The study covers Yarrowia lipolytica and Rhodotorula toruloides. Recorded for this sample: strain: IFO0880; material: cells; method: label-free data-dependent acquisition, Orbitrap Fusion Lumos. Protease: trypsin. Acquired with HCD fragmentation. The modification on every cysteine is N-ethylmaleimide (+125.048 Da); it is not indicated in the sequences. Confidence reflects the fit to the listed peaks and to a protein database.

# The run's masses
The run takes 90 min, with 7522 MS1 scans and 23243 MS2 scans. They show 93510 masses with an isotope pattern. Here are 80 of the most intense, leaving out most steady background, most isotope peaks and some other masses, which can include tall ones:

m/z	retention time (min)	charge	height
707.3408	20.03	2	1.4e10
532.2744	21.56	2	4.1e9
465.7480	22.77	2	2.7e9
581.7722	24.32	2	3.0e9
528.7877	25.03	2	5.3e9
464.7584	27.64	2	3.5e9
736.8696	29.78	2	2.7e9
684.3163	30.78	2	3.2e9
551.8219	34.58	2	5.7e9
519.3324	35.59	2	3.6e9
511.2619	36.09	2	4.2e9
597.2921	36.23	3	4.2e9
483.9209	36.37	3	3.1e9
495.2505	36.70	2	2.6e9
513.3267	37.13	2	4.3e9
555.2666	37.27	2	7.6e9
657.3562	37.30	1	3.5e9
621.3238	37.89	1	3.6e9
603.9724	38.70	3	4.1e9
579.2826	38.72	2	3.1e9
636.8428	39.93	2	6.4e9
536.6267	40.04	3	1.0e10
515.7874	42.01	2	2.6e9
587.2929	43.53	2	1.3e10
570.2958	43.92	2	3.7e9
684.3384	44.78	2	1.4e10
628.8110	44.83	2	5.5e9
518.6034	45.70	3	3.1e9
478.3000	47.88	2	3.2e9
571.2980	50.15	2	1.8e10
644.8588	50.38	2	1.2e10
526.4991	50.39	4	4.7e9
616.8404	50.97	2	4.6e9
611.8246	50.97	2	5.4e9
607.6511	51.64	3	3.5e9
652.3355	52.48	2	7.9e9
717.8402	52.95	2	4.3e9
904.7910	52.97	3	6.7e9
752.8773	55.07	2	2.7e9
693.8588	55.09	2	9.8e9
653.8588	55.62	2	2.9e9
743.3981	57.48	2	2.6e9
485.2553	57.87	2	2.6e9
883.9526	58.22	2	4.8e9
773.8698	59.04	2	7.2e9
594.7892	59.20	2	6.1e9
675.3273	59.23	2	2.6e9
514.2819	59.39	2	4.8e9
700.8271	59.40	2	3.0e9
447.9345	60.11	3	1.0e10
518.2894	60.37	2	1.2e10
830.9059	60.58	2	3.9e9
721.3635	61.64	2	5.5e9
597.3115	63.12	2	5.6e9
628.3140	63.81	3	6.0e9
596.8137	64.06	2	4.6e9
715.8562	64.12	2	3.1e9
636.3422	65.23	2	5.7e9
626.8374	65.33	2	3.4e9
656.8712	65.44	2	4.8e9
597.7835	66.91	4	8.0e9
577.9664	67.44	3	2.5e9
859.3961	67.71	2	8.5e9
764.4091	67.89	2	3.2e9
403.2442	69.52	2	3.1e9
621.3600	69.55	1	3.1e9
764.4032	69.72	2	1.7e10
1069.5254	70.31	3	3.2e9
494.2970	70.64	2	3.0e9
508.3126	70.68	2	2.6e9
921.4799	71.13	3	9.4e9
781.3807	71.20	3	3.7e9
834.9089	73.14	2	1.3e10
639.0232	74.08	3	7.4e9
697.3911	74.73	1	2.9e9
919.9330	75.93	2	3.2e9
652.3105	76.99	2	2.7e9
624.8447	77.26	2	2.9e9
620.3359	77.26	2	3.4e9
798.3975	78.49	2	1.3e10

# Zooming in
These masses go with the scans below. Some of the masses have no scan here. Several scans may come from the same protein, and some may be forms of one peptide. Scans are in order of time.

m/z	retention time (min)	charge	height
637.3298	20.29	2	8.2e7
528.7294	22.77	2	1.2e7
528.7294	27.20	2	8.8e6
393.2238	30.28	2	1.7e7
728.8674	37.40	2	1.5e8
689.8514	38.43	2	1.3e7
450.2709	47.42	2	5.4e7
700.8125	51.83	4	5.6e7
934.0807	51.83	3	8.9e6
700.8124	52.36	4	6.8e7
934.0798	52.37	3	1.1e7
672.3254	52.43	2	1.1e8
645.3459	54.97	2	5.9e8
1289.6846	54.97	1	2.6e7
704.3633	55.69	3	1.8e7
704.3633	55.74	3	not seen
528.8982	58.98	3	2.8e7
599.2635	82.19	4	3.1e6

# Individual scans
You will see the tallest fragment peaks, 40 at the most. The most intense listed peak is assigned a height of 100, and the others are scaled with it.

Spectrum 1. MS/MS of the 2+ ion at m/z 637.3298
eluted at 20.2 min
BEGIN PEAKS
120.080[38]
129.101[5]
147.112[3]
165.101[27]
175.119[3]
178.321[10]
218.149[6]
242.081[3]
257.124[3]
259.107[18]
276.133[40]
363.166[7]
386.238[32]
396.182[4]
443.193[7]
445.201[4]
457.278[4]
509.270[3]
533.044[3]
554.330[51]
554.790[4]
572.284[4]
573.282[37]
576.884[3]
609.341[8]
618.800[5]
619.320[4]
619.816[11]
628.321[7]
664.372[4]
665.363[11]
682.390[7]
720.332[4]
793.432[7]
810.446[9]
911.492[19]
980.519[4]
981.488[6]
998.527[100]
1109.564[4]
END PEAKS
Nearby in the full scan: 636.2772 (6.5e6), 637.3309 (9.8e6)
Candidate: FQSTQQPAPAAK, firm, 99%
Source protein: ATP synthase subunit 4 (FGENESH: predicted gene_6.276, A0A0K3CEX5)
Labelled peaks:
120.080  immonium F
129.101  y1-H2O
147.112  y1
218.149  y2
257.124  internal-QQ
259.107  b2-NH3
276.133  b2
363.166  b3
386.238  y4
445.201  internal-QSTQ
457.278  y5
554.330  y6
554.790  y11-H2O++
628.321  precursor-H2O++
665.363  y7-NH3
682.390  y7
720.332  b6
793.432  y8-NH3
810.446  y8
911.492  y9
980.519  y10-H2O
981.488  y10-NH3
998.527  y10
1109.564  y11-NH3

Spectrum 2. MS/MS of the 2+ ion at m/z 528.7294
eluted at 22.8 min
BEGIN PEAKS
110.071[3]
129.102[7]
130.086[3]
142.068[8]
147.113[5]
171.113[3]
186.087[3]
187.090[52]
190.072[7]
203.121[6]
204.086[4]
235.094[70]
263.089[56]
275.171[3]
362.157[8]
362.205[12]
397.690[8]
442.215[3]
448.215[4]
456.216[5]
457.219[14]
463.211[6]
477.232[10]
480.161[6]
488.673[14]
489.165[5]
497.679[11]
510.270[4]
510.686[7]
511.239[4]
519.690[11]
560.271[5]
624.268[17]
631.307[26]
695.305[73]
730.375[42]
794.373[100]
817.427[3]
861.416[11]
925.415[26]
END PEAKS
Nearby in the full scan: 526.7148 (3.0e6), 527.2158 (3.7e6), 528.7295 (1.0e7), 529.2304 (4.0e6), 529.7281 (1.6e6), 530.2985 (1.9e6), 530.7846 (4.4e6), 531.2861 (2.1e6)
Candidate: MMVAM[+15.9949]DSGAK, firm, 99%
Source protein: Histidine biosynthesis trifunctional protein (AAT19DRAFT_11646, A0A2S9ZW91)
Labelled peaks:
129.102  y1-H2O
130.086  y1-NH3
147.113  y1
171.113  internal-VA
235.094  a2
263.089  b2
275.171  y3
362.157  b3
362.205  y4
397.690  y8++
463.211  y9++
477.232  y5
560.271  y6-CH4SO
624.268  y6
631.307  y7-CH4SO
695.305  y7
730.375  y8-CH4SO
794.373  y8
861.416  y9-CH4SO
925.415  y9

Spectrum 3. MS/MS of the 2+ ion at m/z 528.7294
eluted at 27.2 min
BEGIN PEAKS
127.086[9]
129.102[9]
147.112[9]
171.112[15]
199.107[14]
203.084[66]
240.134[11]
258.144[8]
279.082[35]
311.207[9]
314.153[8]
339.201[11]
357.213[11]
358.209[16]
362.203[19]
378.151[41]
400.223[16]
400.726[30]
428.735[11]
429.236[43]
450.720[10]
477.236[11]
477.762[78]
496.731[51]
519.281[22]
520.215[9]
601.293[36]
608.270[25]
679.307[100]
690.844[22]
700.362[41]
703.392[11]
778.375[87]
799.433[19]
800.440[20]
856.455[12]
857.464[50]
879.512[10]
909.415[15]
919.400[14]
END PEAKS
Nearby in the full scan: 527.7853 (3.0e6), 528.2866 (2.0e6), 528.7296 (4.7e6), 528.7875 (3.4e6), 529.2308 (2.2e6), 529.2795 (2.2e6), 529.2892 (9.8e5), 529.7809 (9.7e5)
Candidate: M[+15.9949]MVAMDSGAK, good, 95%
Source protein: Histidine biosynthesis trifunctional protein (AAT19DRAFT_11646, A0A2S9ZW91)
Labelled peaks:
129.102  y1-H2O
147.112  y1
258.144  y3-NH3
279.082  b2
314.153  b3-CH4SO
362.203  y4
378.151  b3
496.731  precursor-CH4SO++
520.215  precursor-NH3++
608.270  y6
679.307  y7
778.375  y8
909.415  y9

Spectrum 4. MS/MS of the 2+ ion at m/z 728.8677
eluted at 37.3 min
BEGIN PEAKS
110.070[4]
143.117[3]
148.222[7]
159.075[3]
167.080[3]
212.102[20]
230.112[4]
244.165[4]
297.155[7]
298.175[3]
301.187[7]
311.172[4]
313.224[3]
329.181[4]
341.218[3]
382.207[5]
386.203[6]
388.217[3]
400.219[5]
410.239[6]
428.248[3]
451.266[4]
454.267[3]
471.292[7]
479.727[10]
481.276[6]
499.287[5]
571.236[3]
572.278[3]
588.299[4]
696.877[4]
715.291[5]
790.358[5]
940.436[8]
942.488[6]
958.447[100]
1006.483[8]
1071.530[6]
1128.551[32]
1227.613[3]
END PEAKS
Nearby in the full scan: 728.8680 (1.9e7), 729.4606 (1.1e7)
Candidate: ASAVGLPASDAEGSPK, firm, 99%
Source protein: mRNA export factor GLE1 (FGENESH: predicted gene_10.88, A0A0K3CLS9)
Labelled peaks:
159.075  b2
212.102  b3-H2O
230.112  b3
244.165  y2
301.187  a4
311.172  b4-H2O
329.181  b4
341.218  internal-AVGL
386.203  b5
388.217  y4
471.292  a6
479.727  y10++
481.276  b6-H2O
499.287  b6
571.236  internal-PASDAE
588.299  y6
790.358  y8
940.436  y10-H2O
958.447  y10
1071.530  y11
1128.551  y12
1227.613  y13

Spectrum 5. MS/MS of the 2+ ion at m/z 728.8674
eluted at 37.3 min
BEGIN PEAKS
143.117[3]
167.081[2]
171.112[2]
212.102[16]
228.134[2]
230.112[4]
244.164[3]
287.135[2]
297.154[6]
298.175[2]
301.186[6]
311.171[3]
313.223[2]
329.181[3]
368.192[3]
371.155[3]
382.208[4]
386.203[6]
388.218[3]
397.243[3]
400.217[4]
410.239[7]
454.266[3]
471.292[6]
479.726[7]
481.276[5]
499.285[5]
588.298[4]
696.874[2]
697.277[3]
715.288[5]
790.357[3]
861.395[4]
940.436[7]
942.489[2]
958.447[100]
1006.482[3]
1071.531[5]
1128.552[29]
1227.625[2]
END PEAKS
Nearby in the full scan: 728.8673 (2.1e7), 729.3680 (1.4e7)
The same precursor as scan 4 and at about the same time. Shared peaks include scan 4's y4, y6, y8, y10, y10++, y11, y12 and y13.
Candidate: ASAVGLPASDAEGSPK, firm, 98%
Source protein: mRNA export factor GLE1 (FGENESH: predicted gene_10.88, A0A0K3CLS9)
Labelled peaks:
143.117  internal-AV-CO
171.112  internal-AV
212.102  b3-H2O
228.134  internal-AVG
230.112  b3
244.164  y2
301.186  a4
311.171  b4-H2O
329.181  b4
368.192  b5-H2O
371.155  internal-PASD
386.203  b5
388.218  y4
471.292  a6
479.726  y10++
481.276  b6-H2O
499.285  b6
588.298  y6
790.357  y8
861.395  y9
940.436  y10-H2O
958.447  y10
1071.531  y11
1128.552  y12
1227.625  y13

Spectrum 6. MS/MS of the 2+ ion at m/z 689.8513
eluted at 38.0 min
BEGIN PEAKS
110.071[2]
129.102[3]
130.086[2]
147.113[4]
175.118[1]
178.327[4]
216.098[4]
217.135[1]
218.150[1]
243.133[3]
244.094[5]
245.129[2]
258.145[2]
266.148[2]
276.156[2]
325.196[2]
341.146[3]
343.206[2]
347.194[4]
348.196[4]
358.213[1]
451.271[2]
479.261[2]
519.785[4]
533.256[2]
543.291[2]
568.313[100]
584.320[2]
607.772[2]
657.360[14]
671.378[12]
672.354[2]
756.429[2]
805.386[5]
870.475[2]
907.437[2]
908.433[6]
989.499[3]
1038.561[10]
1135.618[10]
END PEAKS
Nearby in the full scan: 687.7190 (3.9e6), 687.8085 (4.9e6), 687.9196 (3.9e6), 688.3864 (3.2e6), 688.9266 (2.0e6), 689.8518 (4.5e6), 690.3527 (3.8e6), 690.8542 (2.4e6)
Candidate: NEPPANVPGGDLAK, firm, 99%
Source protein: Tubulin alpha chain (FGENESH: predicted gene_11.138, A0A0K3CRK8)
Labelled peaks:
129.102  y1-H2O
130.086  y1-NH3
147.113  y1
216.098  a2
218.150  y2
244.094  b2
341.146  b3
479.261  internal-PPANV
519.785  y11++
568.313  y12++
657.360  y7
756.429  y8
870.475  y9
1038.561  y11
1135.618  y12

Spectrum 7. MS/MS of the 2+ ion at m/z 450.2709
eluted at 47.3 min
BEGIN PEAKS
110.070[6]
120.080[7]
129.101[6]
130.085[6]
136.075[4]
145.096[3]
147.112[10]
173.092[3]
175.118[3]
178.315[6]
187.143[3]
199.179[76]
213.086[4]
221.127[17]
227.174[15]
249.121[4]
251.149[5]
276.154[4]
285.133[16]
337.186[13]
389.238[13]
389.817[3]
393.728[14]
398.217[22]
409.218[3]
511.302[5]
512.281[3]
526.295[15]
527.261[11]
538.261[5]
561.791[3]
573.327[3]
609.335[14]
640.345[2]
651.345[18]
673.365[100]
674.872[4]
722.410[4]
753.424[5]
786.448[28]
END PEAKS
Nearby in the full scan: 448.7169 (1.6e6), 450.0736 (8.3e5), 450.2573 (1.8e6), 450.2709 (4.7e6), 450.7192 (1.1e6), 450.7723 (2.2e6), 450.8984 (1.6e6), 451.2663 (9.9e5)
Candidate: LIFHLEK, firm, 99%
Source protein: Histidine biosynthesis trifunctional protein (AAT19DRAFT_11646, A0A2S9ZW91)
Labelled peaks:
110.070  immonium H
120.080  immonium F
129.101  y1-H2O
130.085  y1-NH3
147.112  y1
199.179  a2
227.174  b2
251.149  internal-HL
276.154  y2
285.133  internal-FH
337.186  y5++
389.238  y3
393.728  y6++
398.217  internal-IFH
511.302  b4
526.295  y4
527.261  internal-FHLE
673.365  y5
753.424  b6
786.448  y6

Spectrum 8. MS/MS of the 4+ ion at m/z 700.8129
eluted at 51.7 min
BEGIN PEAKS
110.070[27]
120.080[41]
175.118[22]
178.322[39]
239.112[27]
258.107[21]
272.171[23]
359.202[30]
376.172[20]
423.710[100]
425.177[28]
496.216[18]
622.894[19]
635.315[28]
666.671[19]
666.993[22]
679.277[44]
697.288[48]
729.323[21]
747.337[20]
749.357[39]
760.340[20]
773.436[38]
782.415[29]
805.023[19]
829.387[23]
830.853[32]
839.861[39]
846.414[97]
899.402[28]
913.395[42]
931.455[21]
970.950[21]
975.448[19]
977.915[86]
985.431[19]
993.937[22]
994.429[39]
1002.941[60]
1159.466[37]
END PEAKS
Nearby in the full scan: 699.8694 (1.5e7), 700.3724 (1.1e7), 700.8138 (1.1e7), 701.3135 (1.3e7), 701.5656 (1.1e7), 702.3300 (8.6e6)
Candidate: ASHEANSVSELTHSCFEPNNQM[+15.9949]VK, good, 90%
Source protein: Tubulin alpha chain (FGENESH: predicted gene_11.138, A0A0K3CRK8)
Labelled peaks:
110.070  immonium H
120.080  immonium F
239.112  internal-TH
423.710  y7++
425.177  b4
496.216  b5
635.315  y5
679.277  b7-H2O
697.288  b7
749.357  y6
782.415  y7-CH4SO
829.387  y7-NH3
830.853  b15-H2O++
839.861  b15++
846.414  y7
913.395  b16++
975.448  y8
977.915  b17++
993.937  y16-H2O++
994.429  b10-H2O
1002.941  y16++

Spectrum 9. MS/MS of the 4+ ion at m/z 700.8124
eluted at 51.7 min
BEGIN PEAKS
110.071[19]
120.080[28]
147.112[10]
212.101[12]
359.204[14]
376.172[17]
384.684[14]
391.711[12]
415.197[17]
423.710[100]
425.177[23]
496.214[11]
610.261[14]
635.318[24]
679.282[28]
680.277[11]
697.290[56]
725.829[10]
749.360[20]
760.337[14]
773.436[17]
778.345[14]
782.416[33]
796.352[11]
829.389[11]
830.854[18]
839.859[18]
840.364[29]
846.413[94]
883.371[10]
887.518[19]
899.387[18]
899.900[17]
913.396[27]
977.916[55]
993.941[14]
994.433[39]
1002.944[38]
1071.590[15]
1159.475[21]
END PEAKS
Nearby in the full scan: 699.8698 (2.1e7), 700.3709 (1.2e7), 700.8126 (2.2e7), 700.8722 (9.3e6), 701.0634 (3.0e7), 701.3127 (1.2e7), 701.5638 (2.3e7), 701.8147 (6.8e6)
The same precursor as scan 8 and at about the same time. Recurring here: that scan's b15++, b16++, b17++, y5, y6, y7, y7++ and y16++.
Candidate: ASHEANSVSELTHSCFEPNNQM[+15.9949]VK, firm, 99%
Source protein: Tubulin alpha chain (FGENESH: predicted gene_11.138, A0A0K3CRK8)
Labelled peaks:
110.071  immonium H
120.080  immonium F
147.112  y1
212.101  internal-PN
391.711  y7-CH4SO++
415.197  y7-NH3++
423.710  y7++
425.177  b4
496.214  b5
610.261  b6
635.318  y5
679.282  b7-H2O
697.290  b7
725.829  b14++
749.360  y6
778.345  b8-H2O
782.416  y7-CH4SO
796.352  b8
829.389  y7-NH3
830.854  b15-H2O++
839.859  b15++
840.364  b15++ isotope
846.413  y7
913.396  b16++
977.916  b17++
993.941  y16-H2O++
994.433  b10-H2O
1002.944  y16++

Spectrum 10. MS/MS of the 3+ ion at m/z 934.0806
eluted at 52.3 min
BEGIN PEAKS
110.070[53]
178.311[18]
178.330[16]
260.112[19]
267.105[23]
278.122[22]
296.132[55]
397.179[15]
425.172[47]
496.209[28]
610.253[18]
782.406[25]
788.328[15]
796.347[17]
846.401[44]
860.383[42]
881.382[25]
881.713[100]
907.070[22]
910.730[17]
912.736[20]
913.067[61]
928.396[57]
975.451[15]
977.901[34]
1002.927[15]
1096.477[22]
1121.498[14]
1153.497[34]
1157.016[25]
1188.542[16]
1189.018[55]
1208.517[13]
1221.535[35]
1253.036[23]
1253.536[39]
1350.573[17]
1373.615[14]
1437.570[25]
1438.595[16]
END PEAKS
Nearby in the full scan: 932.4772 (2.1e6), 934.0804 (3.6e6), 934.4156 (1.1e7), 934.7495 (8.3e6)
Same neutral mass as scan 9, at another charge. The peaks in common include scan 9's b4, b5, b6, b8, b17++, y7 and y16++.
Candidate: ASHEANSVSELTHSCFEPNNQM[+15.9949]VK, good, 90%
Source protein: Tubulin alpha chain (FGENESH: predicted gene_11.138, A0A0K3CRK8)
Labelled peaks:
110.070  immonium H
278.122  b3-H2O
296.132  b3
397.179  a4
425.172  b4
496.209  b5
610.253  b6
782.406  y7-CH4SO
796.347  b8
846.401  y7
881.382  y22+++
912.736  precursor-CH4SO+++
913.067  precursor-CH4SO+++ isotope
928.396  precursor-NH3+++
975.451  y8
977.901  b17++
1002.927  y16++
1253.036  y21++
1253.536  y21++ isotope
1350.573  y10

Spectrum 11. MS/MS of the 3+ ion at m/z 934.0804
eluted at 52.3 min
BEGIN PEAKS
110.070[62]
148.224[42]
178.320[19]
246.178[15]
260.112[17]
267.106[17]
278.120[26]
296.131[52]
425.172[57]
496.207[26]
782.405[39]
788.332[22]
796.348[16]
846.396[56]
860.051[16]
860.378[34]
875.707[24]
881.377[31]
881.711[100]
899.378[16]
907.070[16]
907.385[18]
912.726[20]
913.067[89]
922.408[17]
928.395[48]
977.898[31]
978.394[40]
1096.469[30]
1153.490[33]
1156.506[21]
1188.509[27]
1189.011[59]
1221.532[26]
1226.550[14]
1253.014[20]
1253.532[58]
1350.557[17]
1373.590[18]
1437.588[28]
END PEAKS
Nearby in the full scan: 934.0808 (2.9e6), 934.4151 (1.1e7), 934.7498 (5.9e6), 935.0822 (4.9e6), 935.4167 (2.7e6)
Same precursor as scan 10 and at about the same time. The peaks in common include scan 10's b3, b4, b5, b8, b17++, y7, y10 and y22+++.
Candidate: ASHEANSVSELTHSCFEPNNQM[+15.9949]VK, good, 90%
Source protein: Tubulin alpha chain (FGENESH: predicted gene_11.138, A0A0K3CRK8)
Labelled peaks:
110.070  immonium H
246.178  y2
278.120  b3-H2O
296.131  b3
425.172  b4
496.207  b5
782.405  y7-CH4SO
796.348  b8
846.396  y7
881.377  y22+++
928.395  precursor-NH3+++
977.898  b17++
978.394  b17++ isotope
1188.509  y20++
1189.011  y20++ isotope
1226.550  b12
1350.557  y10
1373.590  y11-CH4SO
1437.588  y11

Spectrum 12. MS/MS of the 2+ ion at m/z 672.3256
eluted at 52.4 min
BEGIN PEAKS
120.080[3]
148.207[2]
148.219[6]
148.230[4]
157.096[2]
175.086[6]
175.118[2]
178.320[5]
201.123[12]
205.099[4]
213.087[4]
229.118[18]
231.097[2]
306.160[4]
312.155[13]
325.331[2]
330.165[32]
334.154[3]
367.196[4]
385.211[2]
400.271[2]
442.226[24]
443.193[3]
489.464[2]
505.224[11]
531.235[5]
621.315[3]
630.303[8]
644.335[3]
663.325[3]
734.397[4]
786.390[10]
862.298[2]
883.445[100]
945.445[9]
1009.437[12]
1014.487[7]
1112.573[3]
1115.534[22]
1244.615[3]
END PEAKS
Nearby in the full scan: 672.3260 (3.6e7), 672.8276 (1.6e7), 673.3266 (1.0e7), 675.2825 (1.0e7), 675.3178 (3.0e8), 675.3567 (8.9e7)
Candidate: VETMPGVVCQR, firm, 99%
Source protein: Histidine biosynthesis trifunctional protein (AAT19DRAFT_11646, A0A2S9ZW91)
Labelled peaks:
157.096  internal-GV
175.118  y1
201.123  a2
213.087  internal-ET-H2O
229.118  b2
231.097  internal-ET
312.155  b3-H2O
330.165  b3
442.226  y7++
443.193  b4-H2O
531.235  y3
630.303  y4
663.325  precursor-H2O++
786.390  y6
883.445  y7
1014.487  y8
1115.534  y9

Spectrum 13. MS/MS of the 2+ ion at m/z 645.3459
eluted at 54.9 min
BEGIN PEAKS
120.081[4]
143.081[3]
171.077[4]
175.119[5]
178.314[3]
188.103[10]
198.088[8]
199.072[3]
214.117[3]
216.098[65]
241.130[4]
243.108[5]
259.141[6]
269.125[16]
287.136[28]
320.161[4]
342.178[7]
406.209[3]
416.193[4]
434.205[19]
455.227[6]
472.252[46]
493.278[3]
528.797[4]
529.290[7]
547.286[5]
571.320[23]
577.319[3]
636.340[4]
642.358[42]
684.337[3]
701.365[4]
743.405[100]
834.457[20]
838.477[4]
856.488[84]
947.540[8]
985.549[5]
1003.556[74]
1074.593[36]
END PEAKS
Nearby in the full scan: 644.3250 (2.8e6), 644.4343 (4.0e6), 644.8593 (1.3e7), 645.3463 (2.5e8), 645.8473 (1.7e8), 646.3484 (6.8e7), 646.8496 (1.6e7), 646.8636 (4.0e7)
Candidate: NTAFLTAVPAER, firm, 99%
Source protein: Histidine biosynthesis trifunctional protein (AAT19DRAFT_11646, A0A2S9ZW91)
Labelled peaks:
120.081  immonium F
175.119  y1
188.103  a2
198.088  b2-H2O
199.072  b2-NH3
216.098  b2
259.141  a3
269.125  b3-H2O
287.136  b3
320.161  internal-TAF
406.209  a4
416.193  b4-H2O
434.205  b4
455.227  y4-NH3
472.252  y4
493.278  y9-H2O++
528.797  y10-H2O++
529.290  y10-NH3++
547.286  b5
571.320  y5
636.340  precursor-H2O++
642.358  y6
701.365  b7-H2O
743.405  y7
838.477  y8-H2O
856.488  y8
985.549  y9-H2O
1003.556  y9
1074.593  y10

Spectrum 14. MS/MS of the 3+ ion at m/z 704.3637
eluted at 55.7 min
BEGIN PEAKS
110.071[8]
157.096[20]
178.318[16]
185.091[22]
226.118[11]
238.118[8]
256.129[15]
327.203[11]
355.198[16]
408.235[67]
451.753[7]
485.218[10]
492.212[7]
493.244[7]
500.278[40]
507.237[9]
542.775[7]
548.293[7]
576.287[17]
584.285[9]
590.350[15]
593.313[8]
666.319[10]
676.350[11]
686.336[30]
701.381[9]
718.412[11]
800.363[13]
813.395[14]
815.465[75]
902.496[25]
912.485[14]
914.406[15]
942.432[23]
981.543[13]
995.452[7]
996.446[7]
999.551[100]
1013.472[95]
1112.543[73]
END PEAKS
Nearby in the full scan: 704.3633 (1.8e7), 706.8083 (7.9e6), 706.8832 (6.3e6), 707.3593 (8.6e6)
Candidate: VNDTVHFEAVPSPQTLQTK, firm, 99%
Source protein: pH-response regulator protein palC (FGENESH: predicted gene_18.40, A0A0K3CRA0)
Labelled peaks:
110.071  immonium H
157.096  internal-PS-CO
185.091  internal-PS
226.118  internal-PQ
355.198  internal-AVPS
408.235  y7++
451.753  y8++
485.218  internal-HFEA
500.278  y9++
507.237  b9++
590.350  y5
666.319  b6
701.381  y6-NH3
718.412  y6
813.395  b7
815.465  y7
902.496  y8
942.432  b8
981.543  y9-H2O
995.452  b9-H2O
996.446  b9-NH3
999.551  y9
1013.472  b9
1112.543  b10

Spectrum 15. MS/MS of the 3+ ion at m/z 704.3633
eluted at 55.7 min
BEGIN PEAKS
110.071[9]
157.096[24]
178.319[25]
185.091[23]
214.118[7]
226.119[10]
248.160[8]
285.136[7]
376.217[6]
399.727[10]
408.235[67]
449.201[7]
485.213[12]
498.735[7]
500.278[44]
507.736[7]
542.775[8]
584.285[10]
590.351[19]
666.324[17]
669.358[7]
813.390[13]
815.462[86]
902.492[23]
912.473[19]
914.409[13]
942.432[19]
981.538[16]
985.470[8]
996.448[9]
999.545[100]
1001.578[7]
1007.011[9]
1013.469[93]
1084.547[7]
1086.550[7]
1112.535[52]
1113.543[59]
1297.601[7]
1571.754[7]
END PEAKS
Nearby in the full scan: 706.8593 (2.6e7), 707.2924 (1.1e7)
Same precursor as scan 14 and at about the same time. The peaks in common include scan 14's b9, b10, y5, y7, y7++, y8, y9 and y9++.
Candidate: VNDTVHFEAVPSPQTLQTK, firm, 99%
Source protein: pH-response regulator protein palC (FGENESH: predicted gene_18.40, A0A0K3CRA0)
Labelled peaks:
110.071  immonium H
157.096  internal-PS-CO
185.091  internal-PS
214.118  b2
226.119  internal-PQ
248.160  y2
285.136  internal-HF
376.217  y3
408.235  y7++
485.213  internal-HFEA
500.278  y9++
590.351  y5
666.324  b6
669.358  internal-PQTLQT
813.390  b7
815.462  y7
902.492  y8
942.432  b8
981.538  y9-H2O
985.470  a9
996.448  b9-NH3
999.545  y9
1013.469  b9
1084.547  a10
1112.535  b10
1113.543  b10 isotope

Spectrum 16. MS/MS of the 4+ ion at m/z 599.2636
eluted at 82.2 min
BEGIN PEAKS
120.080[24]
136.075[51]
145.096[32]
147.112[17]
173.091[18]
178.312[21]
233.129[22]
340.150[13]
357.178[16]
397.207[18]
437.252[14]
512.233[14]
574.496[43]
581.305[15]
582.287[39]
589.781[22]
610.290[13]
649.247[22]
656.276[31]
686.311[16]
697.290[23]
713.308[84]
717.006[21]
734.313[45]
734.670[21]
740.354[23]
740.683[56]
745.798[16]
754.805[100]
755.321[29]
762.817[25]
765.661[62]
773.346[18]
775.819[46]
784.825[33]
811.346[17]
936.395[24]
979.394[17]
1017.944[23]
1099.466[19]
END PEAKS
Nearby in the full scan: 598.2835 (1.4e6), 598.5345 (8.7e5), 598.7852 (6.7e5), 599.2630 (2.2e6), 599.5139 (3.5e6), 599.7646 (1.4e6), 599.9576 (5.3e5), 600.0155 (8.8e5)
Candidate: unassigned

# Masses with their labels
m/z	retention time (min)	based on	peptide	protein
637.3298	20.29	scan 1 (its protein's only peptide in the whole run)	FQSTQQPAPAAK	ATP synthase subunit 4 (A0A0K3CEX5) (rests on one peptide)
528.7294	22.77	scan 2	MMVAM[+15.9949]DSGAK	Histidine biosynthesis trifunctional protein (A0A2S9ZW91)
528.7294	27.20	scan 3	M[+15.9949]MVAMDSGAK	Histidine biosynthesis trifunctional protein (A0A2S9ZW91)
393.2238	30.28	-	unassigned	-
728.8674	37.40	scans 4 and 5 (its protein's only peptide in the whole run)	ASAVGLPASDAEGSPK	mRNA export factor GLE1 (A0A0K3CLS9) (rests on one peptide)
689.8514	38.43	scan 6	NEPPANVPGGDLAK	Tubulin alpha chain (A0A0K3CRK8)
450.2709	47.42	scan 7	LIFHLEK	Histidine biosynthesis trifunctional protein (A0A2S9ZW91)
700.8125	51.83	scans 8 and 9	ASHEANSVSELTHSCFEPNNQM[+15.9949]VK	Tubulin alpha chain (A0A0K3CRK8)
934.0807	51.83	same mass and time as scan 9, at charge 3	ASHEANSVSELTHSCFEPNNQM[+15.9949]VK	Tubulin alpha chain (A0A0K3CRK8)
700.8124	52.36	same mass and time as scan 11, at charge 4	ASHEANSVSELTHSCFEPNNQM[+15.9949]VK	Tubulin alpha chain (A0A0K3CRK8)
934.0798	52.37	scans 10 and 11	ASHEANSVSELTHSCFEPNNQM[+15.9949]VK	Tubulin alpha chain (A0A0K3CRK8)
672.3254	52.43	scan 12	VETMPGVVCQR	Histidine biosynthesis trifunctional protein (A0A2S9ZW91)
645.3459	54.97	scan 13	NTAFLTAVPAER	Histidine biosynthesis trifunctional protein (A0A2S9ZW91)
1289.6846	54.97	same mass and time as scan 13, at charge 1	NTAFLTAVPAER	Histidine biosynthesis trifunctional protein (A0A2S9ZW91)
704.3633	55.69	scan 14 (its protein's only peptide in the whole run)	VNDTVHFEAVPSPQTLQTK	pH-response regulator protein palC (A0A0K3CRA0) (rests on one peptide)
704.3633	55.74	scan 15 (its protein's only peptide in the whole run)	VNDTVHFEAVPSPQTLQTK	pH-response regulator protein palC (A0A0K3CRA0) (rests on one peptide)
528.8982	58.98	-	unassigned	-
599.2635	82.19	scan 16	unassigned	-

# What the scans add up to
- Scans 2, 3, 7, 12 and 13: 4 peptides of Histidine biosynthesis trifunctional protein (AAT19DRAFT_11646, A0A2S9ZW91). These scans cover residues 81-99, 545-555 and 659-668 of its 878 residues.
- Scans 6, 8, 9, 10 and 11: 2 peptides of Tubulin alpha chain (FGENESH: predicted gene_11.138, A0A0K3CRK8). These scans cover residues 282-305 and 358-371 of its 448 residues.